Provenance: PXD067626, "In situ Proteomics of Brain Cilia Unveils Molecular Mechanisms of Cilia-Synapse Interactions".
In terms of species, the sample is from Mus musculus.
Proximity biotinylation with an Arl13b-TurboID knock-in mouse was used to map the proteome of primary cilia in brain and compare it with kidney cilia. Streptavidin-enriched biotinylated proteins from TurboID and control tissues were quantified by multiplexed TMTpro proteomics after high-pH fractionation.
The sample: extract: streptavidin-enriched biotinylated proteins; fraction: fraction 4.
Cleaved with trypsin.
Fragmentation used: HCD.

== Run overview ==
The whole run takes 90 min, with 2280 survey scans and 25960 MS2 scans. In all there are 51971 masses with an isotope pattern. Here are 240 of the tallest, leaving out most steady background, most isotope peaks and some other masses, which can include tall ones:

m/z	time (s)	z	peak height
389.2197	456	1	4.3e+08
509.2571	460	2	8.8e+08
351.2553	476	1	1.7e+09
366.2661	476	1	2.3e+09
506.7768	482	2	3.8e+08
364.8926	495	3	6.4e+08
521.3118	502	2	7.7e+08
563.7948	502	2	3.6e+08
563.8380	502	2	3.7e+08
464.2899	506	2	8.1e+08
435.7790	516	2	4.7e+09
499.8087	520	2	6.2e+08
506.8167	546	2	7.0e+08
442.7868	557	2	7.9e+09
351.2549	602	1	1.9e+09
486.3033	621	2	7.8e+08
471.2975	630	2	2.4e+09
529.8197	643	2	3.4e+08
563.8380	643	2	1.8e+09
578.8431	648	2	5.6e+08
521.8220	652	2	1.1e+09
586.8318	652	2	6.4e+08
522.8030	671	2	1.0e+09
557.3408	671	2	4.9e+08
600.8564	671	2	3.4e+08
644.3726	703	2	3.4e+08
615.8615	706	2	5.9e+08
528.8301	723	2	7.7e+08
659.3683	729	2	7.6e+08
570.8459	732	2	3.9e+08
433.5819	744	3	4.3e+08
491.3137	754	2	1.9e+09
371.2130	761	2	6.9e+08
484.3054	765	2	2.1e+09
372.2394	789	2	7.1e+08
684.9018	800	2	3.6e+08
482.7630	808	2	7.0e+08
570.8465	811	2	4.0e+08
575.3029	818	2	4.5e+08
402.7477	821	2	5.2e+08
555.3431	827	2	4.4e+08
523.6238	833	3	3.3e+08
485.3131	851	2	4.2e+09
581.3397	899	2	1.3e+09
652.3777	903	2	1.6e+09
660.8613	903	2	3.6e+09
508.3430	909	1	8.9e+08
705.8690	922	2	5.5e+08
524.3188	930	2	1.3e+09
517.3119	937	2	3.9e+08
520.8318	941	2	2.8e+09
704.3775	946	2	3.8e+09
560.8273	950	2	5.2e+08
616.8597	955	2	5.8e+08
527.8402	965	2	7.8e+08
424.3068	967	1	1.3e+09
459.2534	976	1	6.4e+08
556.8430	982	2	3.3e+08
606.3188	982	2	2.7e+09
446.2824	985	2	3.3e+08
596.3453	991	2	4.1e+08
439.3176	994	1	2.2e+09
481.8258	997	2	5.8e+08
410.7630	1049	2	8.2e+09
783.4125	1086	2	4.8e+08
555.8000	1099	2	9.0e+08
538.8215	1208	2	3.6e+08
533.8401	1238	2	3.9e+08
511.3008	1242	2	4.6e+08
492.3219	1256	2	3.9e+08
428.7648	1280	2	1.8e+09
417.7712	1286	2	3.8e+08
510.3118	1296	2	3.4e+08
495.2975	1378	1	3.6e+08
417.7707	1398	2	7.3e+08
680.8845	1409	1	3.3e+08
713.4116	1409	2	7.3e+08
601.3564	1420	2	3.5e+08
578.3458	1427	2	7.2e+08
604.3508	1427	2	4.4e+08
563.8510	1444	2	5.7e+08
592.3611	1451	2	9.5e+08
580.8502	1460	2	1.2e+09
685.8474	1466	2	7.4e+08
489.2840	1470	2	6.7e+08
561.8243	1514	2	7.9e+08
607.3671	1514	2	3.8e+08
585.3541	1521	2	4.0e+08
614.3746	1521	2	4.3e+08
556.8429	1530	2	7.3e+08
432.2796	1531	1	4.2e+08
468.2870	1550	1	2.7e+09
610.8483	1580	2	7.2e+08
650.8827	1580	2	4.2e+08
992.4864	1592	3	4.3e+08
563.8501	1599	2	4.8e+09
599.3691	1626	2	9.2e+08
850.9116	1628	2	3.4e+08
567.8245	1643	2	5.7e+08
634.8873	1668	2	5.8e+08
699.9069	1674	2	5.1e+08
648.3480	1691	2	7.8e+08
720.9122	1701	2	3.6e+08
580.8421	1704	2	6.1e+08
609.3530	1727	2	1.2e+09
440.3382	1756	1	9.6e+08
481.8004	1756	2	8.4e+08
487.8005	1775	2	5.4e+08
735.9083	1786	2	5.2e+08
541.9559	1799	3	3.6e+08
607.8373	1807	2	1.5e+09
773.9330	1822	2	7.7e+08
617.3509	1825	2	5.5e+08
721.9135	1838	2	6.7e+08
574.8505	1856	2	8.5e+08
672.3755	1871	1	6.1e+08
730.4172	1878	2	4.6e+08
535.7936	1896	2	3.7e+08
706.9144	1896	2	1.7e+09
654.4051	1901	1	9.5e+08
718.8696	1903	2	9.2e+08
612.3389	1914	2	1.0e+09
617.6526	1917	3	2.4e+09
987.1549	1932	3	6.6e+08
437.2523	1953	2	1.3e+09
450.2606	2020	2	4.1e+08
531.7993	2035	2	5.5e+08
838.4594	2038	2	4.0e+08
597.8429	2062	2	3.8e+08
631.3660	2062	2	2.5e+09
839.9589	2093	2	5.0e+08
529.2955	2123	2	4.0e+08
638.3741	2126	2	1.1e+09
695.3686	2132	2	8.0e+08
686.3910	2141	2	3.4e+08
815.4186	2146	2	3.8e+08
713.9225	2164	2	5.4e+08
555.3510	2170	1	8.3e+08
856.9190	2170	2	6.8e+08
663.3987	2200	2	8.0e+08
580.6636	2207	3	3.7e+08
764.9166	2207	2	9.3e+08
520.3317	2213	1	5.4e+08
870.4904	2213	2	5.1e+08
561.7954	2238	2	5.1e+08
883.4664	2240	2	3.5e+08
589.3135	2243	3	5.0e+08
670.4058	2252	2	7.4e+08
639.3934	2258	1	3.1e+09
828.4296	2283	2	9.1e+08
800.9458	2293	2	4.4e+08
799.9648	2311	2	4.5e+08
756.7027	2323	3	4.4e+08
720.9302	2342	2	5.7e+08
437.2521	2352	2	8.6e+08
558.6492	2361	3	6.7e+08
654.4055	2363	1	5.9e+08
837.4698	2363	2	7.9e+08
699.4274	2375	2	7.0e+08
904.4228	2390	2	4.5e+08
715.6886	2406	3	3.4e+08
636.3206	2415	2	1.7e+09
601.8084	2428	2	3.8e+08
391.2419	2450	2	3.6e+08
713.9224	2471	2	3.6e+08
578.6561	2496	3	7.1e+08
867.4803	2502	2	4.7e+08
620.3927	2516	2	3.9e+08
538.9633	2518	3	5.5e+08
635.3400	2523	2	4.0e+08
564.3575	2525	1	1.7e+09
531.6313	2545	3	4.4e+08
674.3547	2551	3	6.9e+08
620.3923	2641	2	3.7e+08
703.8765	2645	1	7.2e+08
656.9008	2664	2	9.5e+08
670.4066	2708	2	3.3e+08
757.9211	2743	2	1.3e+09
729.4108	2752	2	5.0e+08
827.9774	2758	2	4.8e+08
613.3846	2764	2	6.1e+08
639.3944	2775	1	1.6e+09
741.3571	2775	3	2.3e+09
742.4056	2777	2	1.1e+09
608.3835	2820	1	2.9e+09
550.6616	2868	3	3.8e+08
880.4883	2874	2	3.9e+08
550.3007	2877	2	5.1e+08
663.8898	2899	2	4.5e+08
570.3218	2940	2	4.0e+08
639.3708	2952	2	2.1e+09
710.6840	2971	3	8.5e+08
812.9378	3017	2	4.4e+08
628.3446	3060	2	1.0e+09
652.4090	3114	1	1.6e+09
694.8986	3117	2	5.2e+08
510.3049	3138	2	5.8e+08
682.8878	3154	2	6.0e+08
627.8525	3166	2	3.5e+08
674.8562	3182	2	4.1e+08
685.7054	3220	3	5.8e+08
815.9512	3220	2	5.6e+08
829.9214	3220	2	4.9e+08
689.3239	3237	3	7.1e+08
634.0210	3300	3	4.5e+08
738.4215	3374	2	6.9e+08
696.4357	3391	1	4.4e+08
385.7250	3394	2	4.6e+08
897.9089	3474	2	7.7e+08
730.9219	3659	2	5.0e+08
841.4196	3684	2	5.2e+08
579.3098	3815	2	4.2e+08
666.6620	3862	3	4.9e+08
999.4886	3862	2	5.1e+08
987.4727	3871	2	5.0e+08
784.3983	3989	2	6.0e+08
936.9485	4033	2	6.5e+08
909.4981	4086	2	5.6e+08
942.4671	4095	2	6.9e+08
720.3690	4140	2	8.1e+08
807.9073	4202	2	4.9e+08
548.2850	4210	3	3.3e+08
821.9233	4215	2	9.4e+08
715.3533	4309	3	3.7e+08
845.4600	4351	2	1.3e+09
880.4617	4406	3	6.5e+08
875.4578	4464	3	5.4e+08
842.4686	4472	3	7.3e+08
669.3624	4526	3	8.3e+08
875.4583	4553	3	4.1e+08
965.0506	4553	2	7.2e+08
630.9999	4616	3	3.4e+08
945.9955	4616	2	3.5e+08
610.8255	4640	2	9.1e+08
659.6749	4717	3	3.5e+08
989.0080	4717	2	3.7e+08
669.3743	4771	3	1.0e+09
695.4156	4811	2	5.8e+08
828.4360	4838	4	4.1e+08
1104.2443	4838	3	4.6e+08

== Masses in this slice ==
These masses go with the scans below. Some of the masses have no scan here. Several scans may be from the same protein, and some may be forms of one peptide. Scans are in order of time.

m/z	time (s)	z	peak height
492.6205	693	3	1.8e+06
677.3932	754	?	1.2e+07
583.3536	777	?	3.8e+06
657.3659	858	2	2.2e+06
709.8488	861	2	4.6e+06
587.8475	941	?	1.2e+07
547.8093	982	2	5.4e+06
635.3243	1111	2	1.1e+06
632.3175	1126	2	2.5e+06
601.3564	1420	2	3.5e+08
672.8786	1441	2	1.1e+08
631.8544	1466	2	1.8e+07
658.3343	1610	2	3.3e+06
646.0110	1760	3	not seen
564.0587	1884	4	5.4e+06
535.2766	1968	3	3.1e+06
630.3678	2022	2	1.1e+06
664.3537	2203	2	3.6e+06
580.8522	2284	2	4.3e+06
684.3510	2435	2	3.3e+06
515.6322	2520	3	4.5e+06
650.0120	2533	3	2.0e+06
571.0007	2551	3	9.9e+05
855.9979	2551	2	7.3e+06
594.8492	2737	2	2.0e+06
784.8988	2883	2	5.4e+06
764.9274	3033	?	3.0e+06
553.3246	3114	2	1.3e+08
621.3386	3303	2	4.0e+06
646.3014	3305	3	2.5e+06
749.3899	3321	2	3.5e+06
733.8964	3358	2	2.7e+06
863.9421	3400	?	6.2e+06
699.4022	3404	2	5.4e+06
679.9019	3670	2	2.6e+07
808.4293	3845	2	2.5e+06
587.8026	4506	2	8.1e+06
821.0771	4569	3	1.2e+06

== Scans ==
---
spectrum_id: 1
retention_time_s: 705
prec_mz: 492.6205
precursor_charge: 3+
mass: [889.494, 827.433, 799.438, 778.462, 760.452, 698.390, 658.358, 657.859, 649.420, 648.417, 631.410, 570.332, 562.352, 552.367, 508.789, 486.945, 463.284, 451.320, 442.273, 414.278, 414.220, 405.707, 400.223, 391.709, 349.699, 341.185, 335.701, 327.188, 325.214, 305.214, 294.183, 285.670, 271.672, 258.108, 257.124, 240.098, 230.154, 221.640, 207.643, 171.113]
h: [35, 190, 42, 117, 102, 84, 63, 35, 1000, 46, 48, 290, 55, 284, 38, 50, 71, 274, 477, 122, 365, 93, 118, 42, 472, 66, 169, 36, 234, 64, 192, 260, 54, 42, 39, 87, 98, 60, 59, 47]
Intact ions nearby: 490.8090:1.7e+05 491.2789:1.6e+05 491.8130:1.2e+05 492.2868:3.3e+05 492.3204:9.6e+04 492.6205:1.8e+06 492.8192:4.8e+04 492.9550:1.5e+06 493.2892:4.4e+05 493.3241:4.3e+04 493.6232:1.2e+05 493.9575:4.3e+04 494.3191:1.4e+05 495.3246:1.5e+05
Peak assignments: 649.420: y3; 442.273: b1; 349.699: b3++; 414.220: b4++; 570.332: b2; 552.367: y2; 451.320: y1; 285.670: b2++; 325.214: y3++; 827.433: b4; 414.278: a1; 778.462: y4; 760.452: y4-H2O; 405.707: b4-NH3++; 240.098: internal-QE-H2O; 698.390: b3; 341.185: b3-NH3++; 305.214: intact tag; 221.640: b1++; 486.945: prec-NH3+++; 631.410: y3-H2O; 258.108: internal-QE; 799.438: a4; 257.124: internal-QQ; 508.789: y6-H2O++; 889.494: y5-NH3
Likeliest peptide: [+304.2071]-HQQEPTK[+304.2071] [near certain, 99%]

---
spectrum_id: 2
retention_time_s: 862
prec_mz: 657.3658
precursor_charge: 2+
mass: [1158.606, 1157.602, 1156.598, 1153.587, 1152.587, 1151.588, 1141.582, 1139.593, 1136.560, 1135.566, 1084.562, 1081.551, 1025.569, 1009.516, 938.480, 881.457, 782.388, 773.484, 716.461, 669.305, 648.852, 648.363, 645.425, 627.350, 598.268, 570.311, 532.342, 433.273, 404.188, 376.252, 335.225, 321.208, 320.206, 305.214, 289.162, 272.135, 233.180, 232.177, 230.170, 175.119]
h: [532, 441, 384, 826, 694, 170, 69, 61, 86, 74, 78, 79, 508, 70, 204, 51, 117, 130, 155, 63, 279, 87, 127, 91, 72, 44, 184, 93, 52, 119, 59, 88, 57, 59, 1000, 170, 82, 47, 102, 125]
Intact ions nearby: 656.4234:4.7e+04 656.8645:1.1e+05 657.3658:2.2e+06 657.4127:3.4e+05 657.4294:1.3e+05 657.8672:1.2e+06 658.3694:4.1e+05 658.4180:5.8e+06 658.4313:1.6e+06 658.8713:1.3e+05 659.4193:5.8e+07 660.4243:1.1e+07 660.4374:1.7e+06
Peak assignments: 289.162: y2; 1025.569: b8; 648.852: prec-NH3++; 938.480: y9; 532.342: b3; 272.135: y2-NH3; 716.461: b5; 773.484: b6; 645.425: b4; 175.119: y1; 376.252: b1; 782.388: y7; 433.273: b2; 648.363: prec-H2O++; 598.268: y5; 669.305: y6; 305.214: intact tag; 404.188: y3; 881.457: y8; 570.311: b9++
Likeliest peptide: [+304.2071]-AGVLAGHDNR [near certain, 99%]

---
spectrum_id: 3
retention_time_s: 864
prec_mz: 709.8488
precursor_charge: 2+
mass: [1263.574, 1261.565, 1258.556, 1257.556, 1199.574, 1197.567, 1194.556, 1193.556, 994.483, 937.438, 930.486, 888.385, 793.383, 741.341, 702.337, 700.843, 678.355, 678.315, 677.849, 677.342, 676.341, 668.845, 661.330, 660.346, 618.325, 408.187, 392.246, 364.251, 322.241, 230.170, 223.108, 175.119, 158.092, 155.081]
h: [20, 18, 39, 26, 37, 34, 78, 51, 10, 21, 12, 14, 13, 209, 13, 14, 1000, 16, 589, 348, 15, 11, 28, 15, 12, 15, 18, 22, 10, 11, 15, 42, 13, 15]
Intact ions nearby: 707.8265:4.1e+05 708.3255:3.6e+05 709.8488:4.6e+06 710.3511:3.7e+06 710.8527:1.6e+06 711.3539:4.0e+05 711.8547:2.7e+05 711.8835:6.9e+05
Peak assignments: 678.355: y6; 677.849: prec-CH4SO++; 677.342: b4-CH4SO; 741.341: b4; 175.119: y1; 661.330: y6-NH3; 364.251: a1; 392.246: b1; 660.346: y6-H2O; 408.187: y3-NH3; 155.081: internal-PG; 700.843: prec-H2O++; 793.383: y7; 158.092: y1-NH3; 930.486: b7-CH4SO; 994.483: b7
Likeliest peptide: [+304.2071]-SM[+15.9949]SDPGVSYR [near certain, 99%]

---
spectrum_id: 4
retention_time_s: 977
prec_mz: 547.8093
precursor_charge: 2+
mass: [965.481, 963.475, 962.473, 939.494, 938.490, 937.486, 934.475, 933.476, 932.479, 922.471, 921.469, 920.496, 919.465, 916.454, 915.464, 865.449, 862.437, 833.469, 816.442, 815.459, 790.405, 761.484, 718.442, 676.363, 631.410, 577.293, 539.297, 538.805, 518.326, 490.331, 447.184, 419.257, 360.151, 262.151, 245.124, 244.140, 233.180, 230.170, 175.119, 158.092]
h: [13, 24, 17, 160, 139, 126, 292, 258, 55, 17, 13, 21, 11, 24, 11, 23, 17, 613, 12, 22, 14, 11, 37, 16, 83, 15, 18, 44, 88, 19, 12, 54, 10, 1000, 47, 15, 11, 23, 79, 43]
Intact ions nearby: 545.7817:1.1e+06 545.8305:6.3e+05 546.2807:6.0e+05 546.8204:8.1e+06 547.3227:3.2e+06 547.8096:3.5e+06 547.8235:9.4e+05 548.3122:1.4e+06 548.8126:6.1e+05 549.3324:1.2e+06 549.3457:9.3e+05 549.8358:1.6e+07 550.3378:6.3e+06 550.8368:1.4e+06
Peak assignments: 262.151: y2; 833.469: b5; 518.326: b2; 631.410: b3; 175.119: y1; 419.257: b1; 245.124: y2-NH3; 538.805: prec-H2O++; 158.092: y1-NH3; 718.442: b4; 815.459: b5-H2O; 920.496: b6; 490.331: a2; 539.297: prec-NH3++; 676.363: y6; 577.293: y5; 244.140: y2-H2O; 816.442: b5-NH3; 447.184: y4-NH3; 360.151: y3-NH3
Likeliest peptide: [+304.2071]-NVLSDSR [near certain, 99%]

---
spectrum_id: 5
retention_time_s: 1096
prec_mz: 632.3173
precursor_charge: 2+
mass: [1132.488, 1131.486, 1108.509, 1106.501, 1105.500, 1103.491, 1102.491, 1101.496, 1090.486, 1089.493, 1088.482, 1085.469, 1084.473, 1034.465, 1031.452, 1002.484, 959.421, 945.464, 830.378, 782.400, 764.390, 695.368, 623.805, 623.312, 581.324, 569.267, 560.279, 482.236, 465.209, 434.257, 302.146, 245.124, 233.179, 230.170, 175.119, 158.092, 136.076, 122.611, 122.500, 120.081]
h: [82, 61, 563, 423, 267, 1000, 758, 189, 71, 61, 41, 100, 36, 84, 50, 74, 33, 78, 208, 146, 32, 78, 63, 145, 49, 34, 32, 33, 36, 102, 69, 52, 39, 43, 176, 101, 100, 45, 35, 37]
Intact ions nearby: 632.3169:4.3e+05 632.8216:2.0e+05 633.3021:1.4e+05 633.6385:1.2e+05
Peak assignments: 830.378: y7; 175.119: y1; 782.400: b4; 623.312: prec-H2O++; 434.257: b1; 158.092: y1-NH3; 136.076: Y immonium; 695.368: b3; 945.464: b5; 1002.484: b6; 302.146: y3-NH3; 623.805: prec-NH3++; 245.124: y2-NH3; 581.324: b2; 120.081: F immonium; 465.209: y4-NH3; 569.267: y5; 482.236: y4; 764.390: b4-H2O
Likeliest peptide: [+304.2071]-EFNSYGSR [near certain, 99%]

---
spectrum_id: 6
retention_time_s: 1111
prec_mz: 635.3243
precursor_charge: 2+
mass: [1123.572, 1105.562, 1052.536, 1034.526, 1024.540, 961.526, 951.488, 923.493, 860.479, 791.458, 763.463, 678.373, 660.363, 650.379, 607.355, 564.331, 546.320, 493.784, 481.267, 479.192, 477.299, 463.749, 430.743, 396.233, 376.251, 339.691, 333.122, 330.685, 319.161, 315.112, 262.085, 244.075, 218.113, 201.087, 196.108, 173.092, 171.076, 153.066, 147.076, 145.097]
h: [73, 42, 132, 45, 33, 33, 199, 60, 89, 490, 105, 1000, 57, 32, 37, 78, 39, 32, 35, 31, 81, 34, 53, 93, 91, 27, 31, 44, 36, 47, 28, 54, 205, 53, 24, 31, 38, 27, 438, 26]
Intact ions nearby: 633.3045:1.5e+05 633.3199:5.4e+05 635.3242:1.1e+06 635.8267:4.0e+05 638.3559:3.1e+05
Peak assignments: 678.373: b4; 791.458: b5; 147.076: y1; 218.113: y2; 951.488: b6; 1052.536: b7; 763.463: a5; 376.251: b1; 477.299: b2; 564.331: b3; 1123.572: b8; 923.493: a6; 660.363: b4-H2O; 244.075: internal-C[+57.0215]T-H2O; 201.087: y2-NH3; 315.112: internal-C[+57.0215]TA-H2O; 1034.526: b7-H2O; 1105.562: b8-H2O; 546.320: b3-H2O; 319.161: y3; 1024.540: a7; 650.379: a4; 479.192: y4; 333.122: internal-C[+57.0215]TA; 173.092: internal-TA; 262.085: internal-C[+57.0215]T; 145.097: internal-TA-CO
Likeliest peptide: [+304.2071]-ATSNIC[+57.0215]TAQ [near certain, 99%]

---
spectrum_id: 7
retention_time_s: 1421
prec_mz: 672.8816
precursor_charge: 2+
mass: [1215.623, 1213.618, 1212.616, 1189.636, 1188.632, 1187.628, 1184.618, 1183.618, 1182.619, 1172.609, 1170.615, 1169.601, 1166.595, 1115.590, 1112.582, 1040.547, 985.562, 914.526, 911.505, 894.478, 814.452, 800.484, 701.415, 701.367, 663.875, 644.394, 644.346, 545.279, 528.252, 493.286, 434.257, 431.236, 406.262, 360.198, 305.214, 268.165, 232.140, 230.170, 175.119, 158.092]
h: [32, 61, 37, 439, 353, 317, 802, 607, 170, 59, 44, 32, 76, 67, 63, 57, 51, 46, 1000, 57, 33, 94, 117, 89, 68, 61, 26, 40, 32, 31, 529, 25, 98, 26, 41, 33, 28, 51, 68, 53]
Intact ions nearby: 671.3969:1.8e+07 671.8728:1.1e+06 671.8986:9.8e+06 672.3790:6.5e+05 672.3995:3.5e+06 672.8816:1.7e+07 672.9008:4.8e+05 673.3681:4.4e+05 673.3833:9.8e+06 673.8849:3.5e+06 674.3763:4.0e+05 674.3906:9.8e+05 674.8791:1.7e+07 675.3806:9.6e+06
Peak assignments: 911.505: y9; 434.257: b1; 701.415: b4; 406.262: a1; 800.484: b5; 701.367: y7; 663.875: prec-H2O++; 175.119: y1; 644.394: b3; 894.478: y9-NH3; 158.092: y1-NH3; 985.562: b7; 914.526: b6; 305.214: intact tag; 545.279: y5; 268.165: internal-PLG; 814.452: y8; 528.252: y5-NH3; 232.140: y2; 360.198: y3; 644.346: y6; 431.236: y4
Likeliest peptide: [+304.2071]-EPLGVNAQGR [near certain, 99%]

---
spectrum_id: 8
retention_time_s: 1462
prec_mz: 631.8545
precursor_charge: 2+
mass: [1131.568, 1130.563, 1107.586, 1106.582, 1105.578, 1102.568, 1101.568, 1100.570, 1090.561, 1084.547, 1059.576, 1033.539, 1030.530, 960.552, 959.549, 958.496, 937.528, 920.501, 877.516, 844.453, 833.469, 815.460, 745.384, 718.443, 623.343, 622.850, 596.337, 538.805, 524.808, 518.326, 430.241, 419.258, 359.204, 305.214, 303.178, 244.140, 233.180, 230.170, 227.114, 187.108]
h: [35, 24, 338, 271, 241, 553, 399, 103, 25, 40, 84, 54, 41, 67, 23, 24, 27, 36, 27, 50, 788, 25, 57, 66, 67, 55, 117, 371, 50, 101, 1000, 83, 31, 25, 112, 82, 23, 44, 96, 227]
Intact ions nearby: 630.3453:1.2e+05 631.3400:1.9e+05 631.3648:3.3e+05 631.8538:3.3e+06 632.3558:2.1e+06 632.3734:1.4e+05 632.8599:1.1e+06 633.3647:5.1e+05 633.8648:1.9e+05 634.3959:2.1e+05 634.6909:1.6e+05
Compared with scan 4, the neutral mass is about 168.09 Da heavier. The peaks in common include scan 4's b1, b2, b4, b5 and b6. Shifted by that mass: that scan's y2 to 430.241 (y4 here), y5 to 745.384 (y7 here), y6 to 844.453 (y8 here).
Peak assignments: 430.241: y4; 833.469: b5; 538.805: b7++; 187.108: y2; 518.326: b2; 1059.576: b7-NH3; 419.258: b1; 244.140: internal-SR; 623.343: prec-NH3++; 718.443: b4; 745.384: y7; 622.850: prec-H2O++; 844.453: y8; 920.501: b6; 815.460: b5-H2O; 305.214: intact tag
Likeliest peptide: [+304.2071]-NVLSDSRPA [near certain, 99%]

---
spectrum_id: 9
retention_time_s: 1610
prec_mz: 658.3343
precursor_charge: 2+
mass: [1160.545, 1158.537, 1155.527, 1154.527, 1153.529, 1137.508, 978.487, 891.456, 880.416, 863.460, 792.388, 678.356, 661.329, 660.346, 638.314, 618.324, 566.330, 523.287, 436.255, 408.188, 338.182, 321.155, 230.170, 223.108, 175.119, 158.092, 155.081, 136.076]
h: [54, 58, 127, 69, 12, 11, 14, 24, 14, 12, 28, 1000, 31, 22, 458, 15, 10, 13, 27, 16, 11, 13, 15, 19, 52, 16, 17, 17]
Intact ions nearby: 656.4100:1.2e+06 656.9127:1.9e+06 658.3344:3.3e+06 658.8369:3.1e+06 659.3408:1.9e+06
Against scan 3, the neutral mass is about 103.03 Da lighter. The peaks in common include that scan's y1 and y6. Shifted by that mass: that scan's b4 to 638.314 (b3 here), b7 to 891.456 (b6 here).
Peak assignments: 678.356: y6; 638.314: b3; 175.119: y1; 661.329: y6-NH3; 792.388: b5; 436.255: b1; 891.456: b6; 660.346: y6-H2O; 155.081: internal-PG; 136.076: Y immonium; 158.092: y1-NH3; 408.188: y3-NH3; 978.487: b7; 880.416: y8; 321.155: y2-NH3; 523.287: b2; 863.460: a6; 338.182: y2
Likeliest peptide: [+304.2071]-MSDPGVSYR [near certain, 99%]

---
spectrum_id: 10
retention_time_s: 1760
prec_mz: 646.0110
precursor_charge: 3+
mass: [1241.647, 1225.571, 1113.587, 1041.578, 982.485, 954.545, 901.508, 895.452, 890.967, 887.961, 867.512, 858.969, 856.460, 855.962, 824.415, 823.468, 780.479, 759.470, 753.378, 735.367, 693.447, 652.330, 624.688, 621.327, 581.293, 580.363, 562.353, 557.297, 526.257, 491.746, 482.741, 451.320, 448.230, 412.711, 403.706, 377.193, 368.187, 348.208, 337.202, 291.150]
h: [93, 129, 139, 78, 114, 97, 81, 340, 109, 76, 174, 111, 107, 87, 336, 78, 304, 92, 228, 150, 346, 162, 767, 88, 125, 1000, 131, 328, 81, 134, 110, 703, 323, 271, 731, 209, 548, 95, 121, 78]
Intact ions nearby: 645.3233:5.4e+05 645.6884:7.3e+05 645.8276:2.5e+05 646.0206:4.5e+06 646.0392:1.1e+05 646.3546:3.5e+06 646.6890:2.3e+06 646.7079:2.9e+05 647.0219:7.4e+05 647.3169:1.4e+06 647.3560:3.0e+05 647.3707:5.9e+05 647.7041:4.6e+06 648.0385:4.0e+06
Peak assignments: 580.363: y2; 451.320: y1; 693.447: y3; 895.452: b6; 824.415: b5; 780.479: y4; 753.378: b4; 867.512: y5; 652.330: b3; 735.367: b4-H2O; 562.353: y2-H2O; 1225.571: b10-H2O; 581.293: b2; 982.485: b7; 954.545: y6; 1041.578: y7
Likeliest peptide: [+304.2071]-EM[+15.9949]ATAASSSSLEK[+304.2071] [near certain, 99%]

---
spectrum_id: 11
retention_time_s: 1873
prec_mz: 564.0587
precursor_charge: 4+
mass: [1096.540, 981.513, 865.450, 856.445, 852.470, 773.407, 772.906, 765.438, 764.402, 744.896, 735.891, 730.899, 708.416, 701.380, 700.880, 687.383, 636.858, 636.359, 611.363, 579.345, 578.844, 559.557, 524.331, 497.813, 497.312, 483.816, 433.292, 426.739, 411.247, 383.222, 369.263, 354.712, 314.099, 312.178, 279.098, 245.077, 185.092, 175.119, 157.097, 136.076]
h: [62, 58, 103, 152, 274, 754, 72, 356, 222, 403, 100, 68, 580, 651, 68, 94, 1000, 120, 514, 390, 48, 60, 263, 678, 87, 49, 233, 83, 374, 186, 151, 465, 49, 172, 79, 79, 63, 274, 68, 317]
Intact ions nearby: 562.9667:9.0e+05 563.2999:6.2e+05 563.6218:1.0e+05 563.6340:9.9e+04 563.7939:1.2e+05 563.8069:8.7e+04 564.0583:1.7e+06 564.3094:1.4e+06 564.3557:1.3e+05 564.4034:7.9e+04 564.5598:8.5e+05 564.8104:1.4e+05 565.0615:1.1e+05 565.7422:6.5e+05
Peak assignments: 636.858: b5++; 773.407: b8++; 497.813: b3++; 701.380: b6++; 708.416: y6; 611.363: y5; 354.712: y6++; 744.896: b7++; 579.345: b4++; 411.247: y3; 765.438: y7; 136.076: Y immonium; 852.470: y8; 175.119: y1; 524.331: y4; 433.292: b2++; 764.402: b8-H2O++; 383.222: y7++; 312.178: y2; 856.445: b10-H2O++; 369.263: b1++; 865.450: b10++; 735.891: b7-H2O++; 426.739: y8++; 279.098: internal-YD; 245.077: internal-DE; 157.097: internal-PS-CO; 185.092: internal-PS; 1096.540: y10; 559.557: prec-H2O++++; 981.513: y9
Likeliest peptide: [+304.2071]-K[+304.2071]QEYDESGPSIVHR [near certain, 99%]

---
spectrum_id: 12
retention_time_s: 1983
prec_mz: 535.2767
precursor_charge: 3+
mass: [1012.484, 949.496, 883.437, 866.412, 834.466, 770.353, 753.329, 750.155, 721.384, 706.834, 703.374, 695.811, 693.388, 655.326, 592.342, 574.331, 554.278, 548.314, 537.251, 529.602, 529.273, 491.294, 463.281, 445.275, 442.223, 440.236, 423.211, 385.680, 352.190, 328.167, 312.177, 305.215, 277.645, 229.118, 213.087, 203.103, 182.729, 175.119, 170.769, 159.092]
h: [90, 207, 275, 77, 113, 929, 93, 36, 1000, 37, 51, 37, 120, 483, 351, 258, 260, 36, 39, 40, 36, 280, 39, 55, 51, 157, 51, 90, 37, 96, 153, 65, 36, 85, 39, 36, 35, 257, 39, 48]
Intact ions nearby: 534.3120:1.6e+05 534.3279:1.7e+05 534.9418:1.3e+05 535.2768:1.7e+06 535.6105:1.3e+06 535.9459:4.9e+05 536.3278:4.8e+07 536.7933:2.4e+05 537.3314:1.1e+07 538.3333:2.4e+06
Peak assignments: 721.384: b3; 770.353: y6; 655.326: y5; 592.342: b2; 491.294: b1; 883.437: y7; 554.278: y4; 574.331: b2-H2O; 175.119: y1; 949.496: b5; 440.236: y3; 312.177: y2; 693.388: a3; 834.466: b4; 328.167: y5++; 753.329: y6-NH3; 1012.484: y8; 385.680: y6++; 229.118: internal-LD; 866.412: y7-NH3; 305.215: intact tag; 423.211: y3-NH3; 442.223: y7++; 703.374: b3-H2O; 159.092: W immonium; 529.602: prec-NH3+++; 537.251: y4-NH3; 529.273: prec-H2O+++; 277.645: y4++
Likeliest peptide: [+304.2071]-WTELDTNQHR [near certain, 99%]

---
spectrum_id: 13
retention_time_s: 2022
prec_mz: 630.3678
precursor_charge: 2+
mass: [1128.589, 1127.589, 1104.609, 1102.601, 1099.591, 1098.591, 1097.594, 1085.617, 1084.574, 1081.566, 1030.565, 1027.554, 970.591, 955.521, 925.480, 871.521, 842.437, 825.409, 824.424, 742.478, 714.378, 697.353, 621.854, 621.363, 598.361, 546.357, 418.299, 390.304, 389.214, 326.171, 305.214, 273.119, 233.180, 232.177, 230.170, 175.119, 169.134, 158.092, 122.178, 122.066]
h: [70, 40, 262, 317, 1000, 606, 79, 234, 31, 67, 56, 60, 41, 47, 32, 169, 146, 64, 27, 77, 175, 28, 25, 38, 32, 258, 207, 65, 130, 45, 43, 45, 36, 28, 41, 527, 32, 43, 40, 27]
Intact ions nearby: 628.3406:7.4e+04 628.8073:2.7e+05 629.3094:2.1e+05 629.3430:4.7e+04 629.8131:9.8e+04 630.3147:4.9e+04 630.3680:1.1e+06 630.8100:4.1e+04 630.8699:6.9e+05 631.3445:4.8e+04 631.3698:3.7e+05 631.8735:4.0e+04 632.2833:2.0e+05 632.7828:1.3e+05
Peak assignments: 175.119: y1; 546.357: b2; 1085.617: b7; 418.299: b1; 714.378: y6; 871.521: b5; 842.437: y7; 389.214: y3; 742.478: b4; 390.304: a1; 825.409: y7-NH3; 273.119: y2-NH3; 326.171: internal-PVE; 305.214: intact tag; 158.092: y1-NH3; 970.591: b6; 621.363: prec-H2O++; 697.353: y6-NH3; 824.424: y7-H2O; 621.854: prec-NH3++
Likeliest peptide: [+304.2071]-IQPVEVDR [near certain, 99%]

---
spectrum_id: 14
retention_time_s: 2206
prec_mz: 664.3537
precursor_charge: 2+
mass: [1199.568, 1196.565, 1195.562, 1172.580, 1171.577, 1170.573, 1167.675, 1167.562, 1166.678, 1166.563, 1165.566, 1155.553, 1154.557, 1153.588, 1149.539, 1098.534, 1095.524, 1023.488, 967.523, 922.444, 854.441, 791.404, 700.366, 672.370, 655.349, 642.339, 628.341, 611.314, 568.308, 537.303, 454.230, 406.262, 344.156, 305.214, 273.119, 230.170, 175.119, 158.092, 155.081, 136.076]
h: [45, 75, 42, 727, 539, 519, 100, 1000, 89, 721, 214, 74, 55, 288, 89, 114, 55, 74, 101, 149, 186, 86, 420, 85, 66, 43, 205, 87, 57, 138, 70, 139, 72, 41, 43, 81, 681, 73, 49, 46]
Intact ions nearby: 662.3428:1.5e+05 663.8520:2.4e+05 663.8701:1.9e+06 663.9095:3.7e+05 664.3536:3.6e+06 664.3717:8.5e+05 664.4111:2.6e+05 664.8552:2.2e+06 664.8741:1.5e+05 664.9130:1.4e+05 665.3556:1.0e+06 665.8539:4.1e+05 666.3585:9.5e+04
Peak assignments: 175.119: y1; 700.366: b3; 1153.588: b8; 628.341: y6; 854.441: b5; 922.444: y8; 406.262: b1; 537.303: b2; 967.523: b6; 611.314: y6-NH3; 791.404: y7; 672.370: a3; 158.092: y1-NH3; 344.156: y3-NH3; 454.230: internal-PGIAD; 655.349: prec-H2O++; 136.076: Y immonium; 273.119: y2-NH3; 305.214: intact tag
Likeliest peptide: [+304.2071]-TMYPGIADR [toss-up, 50%] / [+304.2071]-TMYPGLADR [toss-up, 50%]
I/L variants: identical fragment masses.

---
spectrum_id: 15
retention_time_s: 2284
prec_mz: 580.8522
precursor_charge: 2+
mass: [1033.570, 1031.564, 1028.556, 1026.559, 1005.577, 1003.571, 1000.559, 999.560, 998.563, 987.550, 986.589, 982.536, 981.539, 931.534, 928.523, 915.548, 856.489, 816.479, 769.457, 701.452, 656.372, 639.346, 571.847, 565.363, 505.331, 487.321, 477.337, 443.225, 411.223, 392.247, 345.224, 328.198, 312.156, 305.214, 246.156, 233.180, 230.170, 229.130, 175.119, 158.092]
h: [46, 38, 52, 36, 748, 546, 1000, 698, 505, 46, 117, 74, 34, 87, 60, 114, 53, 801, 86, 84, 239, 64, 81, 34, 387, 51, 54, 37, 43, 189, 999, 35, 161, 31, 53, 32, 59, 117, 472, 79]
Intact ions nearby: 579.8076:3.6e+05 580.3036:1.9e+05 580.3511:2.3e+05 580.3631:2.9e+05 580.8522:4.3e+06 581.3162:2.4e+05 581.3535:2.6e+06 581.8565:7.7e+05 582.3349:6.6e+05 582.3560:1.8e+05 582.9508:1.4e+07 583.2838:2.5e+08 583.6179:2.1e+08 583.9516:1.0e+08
Peak assignments: 345.224: y3; 816.479: b5; 175.119: y1; 505.331: b2; 656.372: y6; 392.247: b1; 312.156: internal-PVD; 986.589: b7; 229.130: y2-NH3; 915.548: b6; 769.457: y7; 701.452: b4; 571.847: prec-H2O++; 158.092: y1-NH3; 639.346: y6-NH3; 477.337: a2; 246.156: y2; 487.321: b2-H2O; 411.223: internal-PVDV; 443.225: y4-NH3; 328.198: y3-NH3; 305.214: intact tag
Likeliest peptide: [+304.2071]-SIPVDVAR [near certain, 99%]

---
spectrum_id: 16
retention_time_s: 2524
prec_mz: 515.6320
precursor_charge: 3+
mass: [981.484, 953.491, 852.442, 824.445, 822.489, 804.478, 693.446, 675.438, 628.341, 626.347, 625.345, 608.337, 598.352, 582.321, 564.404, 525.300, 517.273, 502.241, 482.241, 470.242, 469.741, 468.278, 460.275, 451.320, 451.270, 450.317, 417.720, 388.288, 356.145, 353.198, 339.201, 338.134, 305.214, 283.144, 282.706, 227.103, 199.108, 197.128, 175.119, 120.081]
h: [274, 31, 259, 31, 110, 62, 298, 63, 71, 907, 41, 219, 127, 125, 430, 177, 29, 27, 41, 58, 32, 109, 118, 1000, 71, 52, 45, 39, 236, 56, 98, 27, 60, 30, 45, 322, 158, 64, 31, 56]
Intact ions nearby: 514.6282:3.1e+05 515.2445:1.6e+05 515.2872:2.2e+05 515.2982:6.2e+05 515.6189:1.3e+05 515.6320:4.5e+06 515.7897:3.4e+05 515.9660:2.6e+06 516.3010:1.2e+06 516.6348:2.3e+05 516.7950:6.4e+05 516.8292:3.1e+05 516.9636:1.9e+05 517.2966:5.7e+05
Peak assignments: 451.320: y1; 626.347: b3; 564.404: y2; 227.103: internal-PE; 693.446: y3; 981.484: b6; 852.442: b5; 356.145: internal-PEE; 608.337: b3-H2O; 525.300: b2; 199.108: internal-TP; 598.352: a3; 460.275: y5++; 822.489: y4; 468.278: b1; 451.270: y5-H2O++; 675.438: y3-H2O; 804.478: y4-H2O; 305.214: intact tag; 282.706: y2++; 953.491: a6; 824.445: a5; 338.134: internal-PEE-H2O
Likeliest peptide: [+304.2071]-YGTPEELK[+304.2071] [near certain, 99%]

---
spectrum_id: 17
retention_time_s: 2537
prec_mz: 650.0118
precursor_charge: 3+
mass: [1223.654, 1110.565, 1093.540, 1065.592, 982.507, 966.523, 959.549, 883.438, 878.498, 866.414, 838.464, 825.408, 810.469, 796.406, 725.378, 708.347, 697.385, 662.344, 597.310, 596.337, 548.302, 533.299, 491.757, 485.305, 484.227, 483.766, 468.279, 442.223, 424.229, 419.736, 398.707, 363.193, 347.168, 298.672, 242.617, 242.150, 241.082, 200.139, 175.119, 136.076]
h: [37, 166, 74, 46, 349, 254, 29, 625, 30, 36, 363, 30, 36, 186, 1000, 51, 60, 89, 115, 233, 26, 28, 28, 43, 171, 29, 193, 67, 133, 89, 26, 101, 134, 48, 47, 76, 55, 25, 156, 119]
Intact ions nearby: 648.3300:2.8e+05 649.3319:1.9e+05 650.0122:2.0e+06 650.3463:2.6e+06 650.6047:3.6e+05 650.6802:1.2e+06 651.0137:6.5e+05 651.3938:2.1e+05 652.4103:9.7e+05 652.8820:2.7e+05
Peak assignments: 725.378: b3; 883.438: y8; 838.464: b4; 982.507: y9; 966.523: b5; 596.337: b2; 468.279: b1; 796.406: y7; 484.227: y4; 1110.565: y10; 175.119: y1; 347.168: y3; 136.076: Y immonium; 597.310: y5; 242.150: internal-LQ; 1093.540: y10-NH3; 442.223: y8++; 697.385: a3; 708.347: b3-NH3; 242.617: y4++; 1065.592: b6; 1223.654: b8; 810.469: a4; 866.414: y8-NH3; 491.757: y9++; 398.707: y7++
Likeliest peptide: [+304.2071]-YQELQVSAQLHGDR [near certain, 99%]

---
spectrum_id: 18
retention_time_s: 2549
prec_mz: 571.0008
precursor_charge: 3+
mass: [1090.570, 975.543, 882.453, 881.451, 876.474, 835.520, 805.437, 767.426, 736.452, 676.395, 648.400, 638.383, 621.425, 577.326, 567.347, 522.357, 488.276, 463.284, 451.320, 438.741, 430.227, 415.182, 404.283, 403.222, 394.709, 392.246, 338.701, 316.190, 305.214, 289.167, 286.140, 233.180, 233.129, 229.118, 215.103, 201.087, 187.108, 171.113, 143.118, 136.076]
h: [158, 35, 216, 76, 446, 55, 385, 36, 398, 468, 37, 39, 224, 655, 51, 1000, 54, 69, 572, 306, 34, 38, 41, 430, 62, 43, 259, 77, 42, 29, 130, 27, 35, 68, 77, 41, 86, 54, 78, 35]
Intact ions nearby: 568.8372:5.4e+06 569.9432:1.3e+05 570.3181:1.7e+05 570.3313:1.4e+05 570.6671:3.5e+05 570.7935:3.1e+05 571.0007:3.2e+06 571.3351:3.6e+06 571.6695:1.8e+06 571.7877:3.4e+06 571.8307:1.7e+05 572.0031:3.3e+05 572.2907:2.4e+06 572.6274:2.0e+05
Peak assignments: 522.357: y2; 577.326: b3; 451.320: y1; 676.395: b4; 876.474: b6; 736.452: y4; 805.437: b5; 621.425: y3; 1090.570: b8; 286.140: internal-AVD; 187.108: internal-VD-CO; 143.118: internal-AV-CO; 215.103: internal-VD; 463.284: b2; 229.118: internal-VE; 835.520: y5; 171.113: internal-AV; 392.246: b1; 305.214: intact tag; 201.087: internal-EA; 415.182: internal-EAVD; 648.400: a4; 975.543: b7
Likeliest peptide: [+304.2071]-SANVEAVDVAK[+304.2071] [near certain, 99%]

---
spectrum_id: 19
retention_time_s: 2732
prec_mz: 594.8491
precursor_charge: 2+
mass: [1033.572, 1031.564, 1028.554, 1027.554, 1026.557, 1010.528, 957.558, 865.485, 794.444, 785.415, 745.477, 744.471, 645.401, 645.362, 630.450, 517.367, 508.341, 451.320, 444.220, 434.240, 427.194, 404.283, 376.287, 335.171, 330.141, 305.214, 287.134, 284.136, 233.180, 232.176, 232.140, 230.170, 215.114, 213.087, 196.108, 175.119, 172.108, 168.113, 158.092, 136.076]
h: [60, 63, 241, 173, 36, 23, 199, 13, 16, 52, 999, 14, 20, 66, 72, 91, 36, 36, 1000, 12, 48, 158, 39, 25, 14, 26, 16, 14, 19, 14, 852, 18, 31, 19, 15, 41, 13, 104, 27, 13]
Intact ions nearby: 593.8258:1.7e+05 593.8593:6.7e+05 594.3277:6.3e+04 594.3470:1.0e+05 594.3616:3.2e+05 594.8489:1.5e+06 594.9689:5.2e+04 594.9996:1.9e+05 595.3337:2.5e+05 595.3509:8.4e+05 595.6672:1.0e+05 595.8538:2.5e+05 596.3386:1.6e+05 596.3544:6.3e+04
Peak assignments: 444.220: y4; 745.477: b4; 232.140: y2; 957.558: b6; 404.283: b1; 517.367: b2; 630.450: b3; 785.415: y7; 427.194: y4-NH3; 175.119: y1; 376.287: a1; 215.114: y2-NH3; 158.092: y1-NH3; 305.214: intact tag; 213.087: internal-DP; 330.141: y3-NH3
Likeliest peptide: [+304.2071]-VLLDPDGR [near certain, 99%]

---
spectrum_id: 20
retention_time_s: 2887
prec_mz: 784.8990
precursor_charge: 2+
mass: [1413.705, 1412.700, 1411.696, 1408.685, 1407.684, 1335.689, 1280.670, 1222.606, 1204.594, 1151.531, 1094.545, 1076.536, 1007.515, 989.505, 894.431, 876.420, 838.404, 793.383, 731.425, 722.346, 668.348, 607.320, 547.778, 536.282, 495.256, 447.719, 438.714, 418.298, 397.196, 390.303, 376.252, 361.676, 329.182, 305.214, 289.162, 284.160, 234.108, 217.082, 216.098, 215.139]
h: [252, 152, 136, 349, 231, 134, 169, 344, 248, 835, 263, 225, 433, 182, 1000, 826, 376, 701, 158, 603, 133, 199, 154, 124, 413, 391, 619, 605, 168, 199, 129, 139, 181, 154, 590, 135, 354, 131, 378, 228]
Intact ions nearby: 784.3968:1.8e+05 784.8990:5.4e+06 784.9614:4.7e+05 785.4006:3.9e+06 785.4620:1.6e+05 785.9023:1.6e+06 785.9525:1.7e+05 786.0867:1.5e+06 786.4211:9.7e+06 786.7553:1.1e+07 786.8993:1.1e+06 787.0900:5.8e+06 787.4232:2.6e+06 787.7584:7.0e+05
Peak assignments: 894.431: b6; 876.420: b6-H2O; 793.383: b5; 722.346: b4; 1007.515: b7; 216.098: y2-H2O; 234.108: y2; 1222.606: b9; 1094.545: b8; 1204.594: b9-H2O; 215.139: internal-TL; 1076.536: b8-H2O; 607.320: b3; 989.505: b7-H2O; 329.182: y3-H2O; 305.214: intact tag; 1335.689: b10; 217.082: y2-NH3; 376.252: b1; 536.282: b2
Likeliest peptide: [+304.2071]-AC[+57.0215]ADATLSQITN [near certain, 99%]

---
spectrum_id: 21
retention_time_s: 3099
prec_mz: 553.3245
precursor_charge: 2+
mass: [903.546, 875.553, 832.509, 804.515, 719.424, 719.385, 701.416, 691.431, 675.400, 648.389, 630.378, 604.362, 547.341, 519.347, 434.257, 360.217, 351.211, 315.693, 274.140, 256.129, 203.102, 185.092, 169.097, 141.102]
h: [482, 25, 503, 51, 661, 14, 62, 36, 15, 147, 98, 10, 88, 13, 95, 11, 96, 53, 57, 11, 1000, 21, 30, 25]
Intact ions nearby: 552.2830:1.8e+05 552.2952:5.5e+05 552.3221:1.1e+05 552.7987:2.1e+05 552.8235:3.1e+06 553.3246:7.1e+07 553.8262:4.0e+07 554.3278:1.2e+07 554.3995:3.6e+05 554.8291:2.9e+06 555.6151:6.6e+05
Peak assignments: 203.102: y2; 719.424: b4; 832.509: b5; 903.546: b6; 648.389: b3; 630.378: b3-H2O; 434.257: b1; 547.341: b2; 701.416: b4-H2O; 274.140: y3; 804.515: a5; 691.431: a4; 169.097: internal-AP; 141.102: internal-AP-CO; 875.553: a6; 185.092: y2-H2O; 519.347: a2; 256.129: y3-H2O
Likeliest peptide: [+304.2071]-EITALAPS [near certain, 99%]

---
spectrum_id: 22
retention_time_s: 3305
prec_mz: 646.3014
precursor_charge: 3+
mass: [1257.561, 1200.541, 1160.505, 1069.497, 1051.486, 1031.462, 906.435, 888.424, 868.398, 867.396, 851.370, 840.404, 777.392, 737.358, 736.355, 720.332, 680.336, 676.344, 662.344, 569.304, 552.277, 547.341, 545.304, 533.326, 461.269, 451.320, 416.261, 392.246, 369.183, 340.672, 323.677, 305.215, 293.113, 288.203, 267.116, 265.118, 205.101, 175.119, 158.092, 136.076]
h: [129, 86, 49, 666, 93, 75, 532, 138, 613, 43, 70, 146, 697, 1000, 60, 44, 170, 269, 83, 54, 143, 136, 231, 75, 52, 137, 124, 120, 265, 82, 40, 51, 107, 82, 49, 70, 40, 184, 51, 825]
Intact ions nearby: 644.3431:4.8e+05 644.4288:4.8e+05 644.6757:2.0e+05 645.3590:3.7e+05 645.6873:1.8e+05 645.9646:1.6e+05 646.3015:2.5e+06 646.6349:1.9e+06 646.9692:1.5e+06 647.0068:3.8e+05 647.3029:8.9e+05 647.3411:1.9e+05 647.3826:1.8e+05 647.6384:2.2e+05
Peak assignments: 737.358: b4; 136.076: Y immonium; 777.392: y6; 1069.497: y8; 868.398: b5; 906.435: y7; 676.344: y5; 545.304: y4; 175.119: y1; 680.336: b3; 840.404: a5; 552.277: b2; 888.424: y7-H2O; 1257.561: y10; 416.261: y3; 392.246: b1; 293.113: internal-YE; 1051.486: y8-H2O; 1200.541: y9; 288.203: y2; 1031.462: b6; 851.370: b5-NH3; 265.118: internal-YE-CO; 305.215: intact tag; 158.092: y1-NH3; 1160.505: b7; 720.332: b4-NH3
Likeliest peptide: [+304.2071]-SC[+57.0215]QGMYETMEQLR [near certain, 99%]

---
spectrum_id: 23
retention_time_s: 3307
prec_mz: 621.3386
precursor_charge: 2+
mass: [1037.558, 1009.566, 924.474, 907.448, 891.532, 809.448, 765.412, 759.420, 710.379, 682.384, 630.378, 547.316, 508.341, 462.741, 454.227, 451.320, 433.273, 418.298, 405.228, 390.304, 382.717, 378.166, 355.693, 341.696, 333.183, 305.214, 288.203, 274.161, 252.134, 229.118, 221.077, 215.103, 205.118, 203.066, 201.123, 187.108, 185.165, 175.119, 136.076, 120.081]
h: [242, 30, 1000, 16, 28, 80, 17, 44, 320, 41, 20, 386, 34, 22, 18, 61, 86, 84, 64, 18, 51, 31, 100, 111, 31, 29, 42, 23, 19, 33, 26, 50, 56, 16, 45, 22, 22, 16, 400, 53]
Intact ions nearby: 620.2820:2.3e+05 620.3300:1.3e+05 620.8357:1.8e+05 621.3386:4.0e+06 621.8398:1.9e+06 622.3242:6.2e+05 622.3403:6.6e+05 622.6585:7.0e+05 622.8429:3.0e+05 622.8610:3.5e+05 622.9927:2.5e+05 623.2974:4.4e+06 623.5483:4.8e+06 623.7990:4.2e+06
Peak assignments: 924.474: b5; 136.076: Y immonium; 547.316: b2; 710.379: b3; 1037.558: b6; 433.273: b1; 809.448: b4; 205.118: y2; 215.103: internal-VD; 201.123: internal-DL-CO; 682.384: a3; 229.118: internal-DL; 378.166: internal-YVD; 1009.566: a6; 305.214: intact tag; 187.108: y2-H2O; 907.448: b5-NH3
Likeliest peptide: [+304.2071]-QNYVDLVS [near certain, 99%]

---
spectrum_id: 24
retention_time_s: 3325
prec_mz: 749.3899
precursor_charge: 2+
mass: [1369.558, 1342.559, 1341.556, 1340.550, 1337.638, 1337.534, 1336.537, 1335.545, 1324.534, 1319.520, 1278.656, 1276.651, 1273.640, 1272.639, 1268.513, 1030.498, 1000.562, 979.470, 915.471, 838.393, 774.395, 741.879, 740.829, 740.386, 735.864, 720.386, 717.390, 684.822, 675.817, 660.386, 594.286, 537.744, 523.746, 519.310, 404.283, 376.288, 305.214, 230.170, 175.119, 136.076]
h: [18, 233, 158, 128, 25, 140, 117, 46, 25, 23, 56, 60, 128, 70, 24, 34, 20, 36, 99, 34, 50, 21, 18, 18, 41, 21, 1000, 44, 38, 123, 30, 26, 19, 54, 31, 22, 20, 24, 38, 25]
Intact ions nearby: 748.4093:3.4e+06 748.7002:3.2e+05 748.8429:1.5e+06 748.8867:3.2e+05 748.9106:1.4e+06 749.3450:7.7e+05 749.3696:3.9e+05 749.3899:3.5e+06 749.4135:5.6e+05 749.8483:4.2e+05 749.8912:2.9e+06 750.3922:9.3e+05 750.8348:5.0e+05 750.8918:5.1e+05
Peak assignments: 717.390: prec-CH4SO++; 660.386: y5; 915.471: y8-CH4SO; 519.310: b2; 774.395: b5-CH4SO; 175.119: y1; 979.470: y8; 1030.498: y9-CH4SO; 838.393: b5; 404.283: b1; 376.288: a1; 1000.562: b7-CH4SO; 305.214: intact tag; 740.386: prec-H2O++
Likeliest peptide: [+304.2071]-VDGM[+15.9949]DILC[+57.0215]VR [very likely, 90%]

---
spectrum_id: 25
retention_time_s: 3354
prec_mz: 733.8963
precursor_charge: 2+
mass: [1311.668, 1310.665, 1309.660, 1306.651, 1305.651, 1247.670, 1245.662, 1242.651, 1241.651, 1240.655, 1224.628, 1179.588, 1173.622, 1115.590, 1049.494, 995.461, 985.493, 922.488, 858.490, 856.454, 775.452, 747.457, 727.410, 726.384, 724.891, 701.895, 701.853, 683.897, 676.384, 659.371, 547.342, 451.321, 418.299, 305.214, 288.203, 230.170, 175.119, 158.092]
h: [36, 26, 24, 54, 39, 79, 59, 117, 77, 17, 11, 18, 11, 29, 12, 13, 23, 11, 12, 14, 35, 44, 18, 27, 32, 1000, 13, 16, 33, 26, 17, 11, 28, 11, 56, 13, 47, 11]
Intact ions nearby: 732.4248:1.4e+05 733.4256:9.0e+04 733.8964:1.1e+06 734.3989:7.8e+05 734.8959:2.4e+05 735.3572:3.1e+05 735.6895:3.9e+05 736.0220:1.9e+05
Peak assignments: 701.895: prec-CH4SO++; 288.203: y2; 175.119: y1; 747.457: a4; 775.452: b4; 676.384: b3; 724.891: prec-H2O++; 1115.590: b7-CH4SO; 418.299: b1; 985.493: y8-CH4SO; 1179.588: b7; 727.410: y6-CH4SO; 547.342: b2; 856.454: y7-CH4SO; 1049.494: y8; 858.490: b5-CH4SO; 922.488: b5; 158.092: y1-NH3; 305.214: intact tag
Likeliest peptide: [+304.2071]-LEEVM[+15.9949]QELR [very likely, 90%]

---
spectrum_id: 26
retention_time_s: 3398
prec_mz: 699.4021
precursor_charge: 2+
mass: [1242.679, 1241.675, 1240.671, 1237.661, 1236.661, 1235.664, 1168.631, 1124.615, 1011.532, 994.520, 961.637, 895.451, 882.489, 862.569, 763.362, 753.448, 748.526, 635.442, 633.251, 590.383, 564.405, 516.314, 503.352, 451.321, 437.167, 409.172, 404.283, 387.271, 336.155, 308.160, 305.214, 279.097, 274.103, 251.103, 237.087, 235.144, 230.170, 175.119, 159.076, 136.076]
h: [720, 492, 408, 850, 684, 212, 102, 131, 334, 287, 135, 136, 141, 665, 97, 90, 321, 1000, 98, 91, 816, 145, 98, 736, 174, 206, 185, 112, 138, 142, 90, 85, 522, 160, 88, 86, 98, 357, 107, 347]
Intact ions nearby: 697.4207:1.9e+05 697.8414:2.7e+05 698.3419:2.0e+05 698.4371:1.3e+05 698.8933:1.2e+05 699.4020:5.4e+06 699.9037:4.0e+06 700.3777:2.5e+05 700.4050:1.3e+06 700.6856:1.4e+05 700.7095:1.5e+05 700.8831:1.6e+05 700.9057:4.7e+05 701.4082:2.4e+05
Peak assignments: 175.119: y1; 136.076: Y immonium; 1011.532: b6; 994.520: y8; 404.283: b1; 516.314: y4; 882.489: b5; 895.451: y7; 1124.615: b7; 387.271: y3; 503.352: b2; 590.383: b3; 305.214: intact tag; 753.448: b4
Likeliest peptide: [+304.2071]-VVSYEEIVR [near certain, 99%]

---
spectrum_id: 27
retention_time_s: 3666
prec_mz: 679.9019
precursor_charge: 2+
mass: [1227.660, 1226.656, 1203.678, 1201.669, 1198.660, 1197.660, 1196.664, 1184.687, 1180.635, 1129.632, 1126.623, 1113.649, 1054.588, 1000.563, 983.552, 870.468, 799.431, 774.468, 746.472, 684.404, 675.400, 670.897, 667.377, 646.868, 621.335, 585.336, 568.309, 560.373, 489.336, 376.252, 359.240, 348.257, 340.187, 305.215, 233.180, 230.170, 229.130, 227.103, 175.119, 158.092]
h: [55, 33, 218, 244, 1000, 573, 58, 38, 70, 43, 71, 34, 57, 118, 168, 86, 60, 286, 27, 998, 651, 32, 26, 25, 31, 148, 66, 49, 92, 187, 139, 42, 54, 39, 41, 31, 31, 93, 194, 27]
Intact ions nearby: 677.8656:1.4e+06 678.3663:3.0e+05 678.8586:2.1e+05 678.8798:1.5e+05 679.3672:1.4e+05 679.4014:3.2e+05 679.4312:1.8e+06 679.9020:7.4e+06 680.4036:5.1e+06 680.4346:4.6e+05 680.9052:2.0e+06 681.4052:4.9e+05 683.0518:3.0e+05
Peak assignments: 684.404: y6; 675.400: b4; 774.468: b5; 175.119: y1; 376.252: b1; 983.552: y9; 585.336: y5; 359.240: y3; 1000.563: b7; 227.103: internal-PE; 489.336: b2; 870.468: y8; 568.309: y5-NH3; 799.431: y7; 340.187: internal-PEL; 560.373: b3; 348.257: a1; 305.215: intact tag; 1184.687: b9; 1113.649: b8; 670.897: prec-H2O++; 229.130: y2-NH3; 158.092: y1-NH3; 746.472: a5; 667.377: y6-NH3
Likeliest peptide: [+304.2071]-ALADVPELAR [near certain, 99%]

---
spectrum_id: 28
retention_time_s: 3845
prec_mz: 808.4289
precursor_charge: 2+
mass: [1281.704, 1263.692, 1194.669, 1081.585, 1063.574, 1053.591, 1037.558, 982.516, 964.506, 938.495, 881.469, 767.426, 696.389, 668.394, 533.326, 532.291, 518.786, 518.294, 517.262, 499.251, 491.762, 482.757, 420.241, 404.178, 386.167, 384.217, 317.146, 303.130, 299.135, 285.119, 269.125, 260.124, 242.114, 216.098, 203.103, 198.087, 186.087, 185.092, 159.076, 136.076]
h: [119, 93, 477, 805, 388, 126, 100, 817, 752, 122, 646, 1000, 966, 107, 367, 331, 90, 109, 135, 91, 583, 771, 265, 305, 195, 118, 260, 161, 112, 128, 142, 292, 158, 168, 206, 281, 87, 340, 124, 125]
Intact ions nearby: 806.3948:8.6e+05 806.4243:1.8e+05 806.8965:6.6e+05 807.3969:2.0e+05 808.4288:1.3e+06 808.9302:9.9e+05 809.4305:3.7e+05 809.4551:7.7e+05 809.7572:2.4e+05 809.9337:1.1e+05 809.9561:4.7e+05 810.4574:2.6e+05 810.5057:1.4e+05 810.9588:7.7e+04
Peak assignments: 767.426: b4; 696.389: b3; 982.516: b6; 1081.585: b7; 964.506: b6-H2O; 881.469: b5; 1194.669: b8; 1063.574: b7-H2O; 533.326: b2; 404.178: y5-H2O; 260.124: y3-H2O; 198.087: internal-NT-H2O; 420.241: b1; 317.146: y4-H2O; 203.103: y2-H2O; 216.098: internal-NT; 303.130: internal-SGGT; 517.262: y6-H2O; 1053.591: a7; 136.076: Y immonium; 159.076: internal-GT; 1281.704: b9; 668.394: a3; 1263.692: b9-H2O; 186.087: internal-AN
Likeliest peptide: [+304.2071]-DLYANTVLSGGTT [near certain, 99%]

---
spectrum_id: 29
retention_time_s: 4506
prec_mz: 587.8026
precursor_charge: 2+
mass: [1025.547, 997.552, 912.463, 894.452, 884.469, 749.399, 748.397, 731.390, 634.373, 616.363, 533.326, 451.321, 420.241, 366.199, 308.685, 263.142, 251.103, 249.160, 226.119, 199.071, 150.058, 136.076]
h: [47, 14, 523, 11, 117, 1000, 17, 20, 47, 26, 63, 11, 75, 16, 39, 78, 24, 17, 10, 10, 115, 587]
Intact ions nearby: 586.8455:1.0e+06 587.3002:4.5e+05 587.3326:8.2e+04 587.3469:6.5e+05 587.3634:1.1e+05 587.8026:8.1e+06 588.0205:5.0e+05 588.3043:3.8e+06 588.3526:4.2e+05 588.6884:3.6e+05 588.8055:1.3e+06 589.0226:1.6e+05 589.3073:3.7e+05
Peak assignments: 749.399: b4; 136.076: Y immonium; 912.463: b5; 884.469: a5; 150.058: y1; 263.142: y2; 420.241: b1; 533.326: b2; 634.373: b3; 1025.547: b6; 616.363: b3-H2O; 731.390: b4-H2O; 997.552: a6; 894.452: b5-H2O
Likeliest peptide: [+304.2071]-DLTDYLM [near certain, 99%]

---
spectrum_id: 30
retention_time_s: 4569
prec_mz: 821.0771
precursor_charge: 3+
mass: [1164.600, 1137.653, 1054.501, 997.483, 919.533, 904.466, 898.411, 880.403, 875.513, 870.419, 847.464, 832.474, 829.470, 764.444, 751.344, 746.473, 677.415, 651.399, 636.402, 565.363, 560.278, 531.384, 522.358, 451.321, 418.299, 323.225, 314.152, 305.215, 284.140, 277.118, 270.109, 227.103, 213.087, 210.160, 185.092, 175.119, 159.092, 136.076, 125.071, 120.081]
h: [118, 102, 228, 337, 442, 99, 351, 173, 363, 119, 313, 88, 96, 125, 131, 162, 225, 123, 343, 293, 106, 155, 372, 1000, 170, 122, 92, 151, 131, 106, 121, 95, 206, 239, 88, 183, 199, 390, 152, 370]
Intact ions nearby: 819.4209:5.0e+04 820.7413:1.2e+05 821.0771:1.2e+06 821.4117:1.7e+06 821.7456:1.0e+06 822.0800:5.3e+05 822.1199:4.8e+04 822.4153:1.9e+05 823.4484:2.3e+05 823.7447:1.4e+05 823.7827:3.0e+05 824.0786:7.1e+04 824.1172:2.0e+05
Peak assignments: 451.321: y1; 919.533: y5; 120.081: F immonium; 898.411: b5; 636.402: y3; 997.483: b6; 565.363: y2; 1054.501: b7; 213.087: internal-PD; 159.092: W immonium; 880.403: b5-H2O; 305.215: intact tag; 284.140: internal-PW; 751.344: b4; 270.109: internal-GPD; 870.419: a5; 277.118: internal-FE; 227.103: internal-EP; 185.092: internal-PD-CO
Likeliest peptide: [+304.2071]-DEN[+0.9840]SFVGPDFEPWANK[+304.2071] [very likely, 95%]

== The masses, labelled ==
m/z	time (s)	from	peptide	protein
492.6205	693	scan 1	[+304.2071]-HQQEPTK[+304.2071]	Vps35l
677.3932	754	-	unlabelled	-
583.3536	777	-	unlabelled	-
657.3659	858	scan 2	[+304.2071]-AGVLAGHDNR	Gnb1 (or a close relative)
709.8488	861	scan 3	[+304.2071]-SM[+15.9949]SDPGVSYR	Pdha1
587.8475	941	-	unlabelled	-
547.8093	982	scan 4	[+304.2071]-NVLSDSR	Coro1b
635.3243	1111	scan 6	[+304.2071]-ATSNIC[+57.0215]TAQ	Gldc
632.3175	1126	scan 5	[+304.2071]-EFNSYGSR	Aco1
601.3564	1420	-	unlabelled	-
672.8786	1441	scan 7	[+304.2071]-EPLGVNAQGR	Aco1
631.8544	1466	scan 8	[+304.2071]-NVLSDSRPA	Coro1b
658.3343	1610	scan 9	[+304.2071]-MSDPGVSYR	Pdha1
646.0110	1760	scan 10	[+304.2071]-EM[+15.9949]ATAASSSSLEK[+304.2071]	Actg1 (or a close relative)
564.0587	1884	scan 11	[+304.2071]-K[+304.2071]QEYDESGPSIVHR	Actg1 (or a close relative)
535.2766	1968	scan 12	[+304.2071]-WTELDTNQHR	Strip1
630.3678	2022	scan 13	[+304.2071]-IQPVEVDR	Gldc
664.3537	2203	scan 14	[+304.2071]-TMYPGIADR (I or L uncertain)	Actg1 (or a close relative)
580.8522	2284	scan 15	[+304.2071]-SIPVDVAR	Tbc1d10b
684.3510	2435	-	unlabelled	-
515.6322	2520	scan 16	[+304.2071]-YGTPEELK[+304.2071]	Gbe1
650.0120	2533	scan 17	[+304.2071]-YQELQVSAQLHGDR	-
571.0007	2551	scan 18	[+304.2071]-SANVEAVDVAK[+304.2071]	Gldc
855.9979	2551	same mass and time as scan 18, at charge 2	[+304.2071]-SANVEAVDVAK[+304.2071]	Gldc
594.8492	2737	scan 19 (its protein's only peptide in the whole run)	[+304.2071]-VLLDPDGR	Sbf2 (rests on one peptide)
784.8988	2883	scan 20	[+304.2071]-AC[+57.0215]ADATLSQITN	Gnb1
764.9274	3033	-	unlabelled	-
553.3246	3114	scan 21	[+304.2071]-EITALAPS	Actg1 (or a close relative)
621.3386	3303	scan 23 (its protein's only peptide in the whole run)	[+304.2071]-QNYVDLVS	Eci2 (rests on one peptide)
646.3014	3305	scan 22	[+304.2071]-SC[+57.0215]QGMYETMEQLR	Tbc1d10b
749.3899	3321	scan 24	[+304.2071]-VDGM[+15.9949]DILC[+57.0215]VR	Pdha1
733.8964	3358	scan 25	[+304.2071]-LEEVM[+15.9949]QELR	Coro1b
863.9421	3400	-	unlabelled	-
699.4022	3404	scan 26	[+304.2071]-VVSYEEIVR	Abcb1a
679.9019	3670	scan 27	[+304.2071]-ALADVPELAR	Gbe1
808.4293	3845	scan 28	[+304.2071]-DLYANTVLSGGTT	Actg1 (or a close relative)
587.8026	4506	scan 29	[+304.2071]-DLTDYLM	Actg1 (or a close relative)
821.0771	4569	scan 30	[+304.2071]-DEN[+0.9840]SFVGPDFEPWANK[+304.2071]	Vps35l

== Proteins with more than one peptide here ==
- Scans 1 and 30: 2 peptides of VPS35 endosomal protein-sorting factor-like (Vps35l, Q8BWQ6). These scans cover residues 105-120 and 596-602 of its 963 residues.
- Scans 2 and 20: 2 peptides of Guanine nucleotide-binding protein G(I)/G(S)/G(T) subunit beta-1 (Gnb1, P62874). These scans cover residues 24-35 and 305-314 of its 340 residues. 1 of the peptides could also come from a close relative.
- Scans 3, 9 and 24: 3 peptides of Pyruvate dehydrogenase E1 component subunit alpha, somatic form, mitochondrial (Pdha1, P35486). These scans cover residues 254-263 and 293-302 of its 390 residues.
- Scans 4, 8 and 25: 3 peptides of Coronin-1B (Coro1b, Q9WUM3). These scans cover residues 410-418 and 448-456 of its 484 residues.
- Scans 5 and 7: 2 peptides of Cytoplasmic aconitate hydratase (Aco1, P28271). These scans cover residues 573-582 and 705-712 of its 889 residues.
- Scans 6, 13 and 18: 3 peptides of Glycine dehydrogenase (decarboxylating), mitochondrial (Gldc, Q91W43). These scans cover residues 382-390, 670-677 and 878-888 of its 1025 residues.
- Scans 10, 11, 14, 21, 28 and 29: 6 peptides of Actin, cytoplasmic 2 (Actg1, P63260). These scans cover residues 184-190, 226-238, 292-312, 316-323 and 359-372 of its 375 residues. Each could also come from a close relative.
- Scans 15 and 22: 2 peptides of TBC1 domain family member 10B (Tbc1d10b, Q8BHL3). These scans cover residues 308-315 and 558-570 of its 798 residues.
- Scans 16 and 27: 2 peptides of 1,4-alpha-glucan-branching enzyme (Gbe1, Q9D6Y9). These scans cover residues 21-30 and 263-270 of its 702 residues.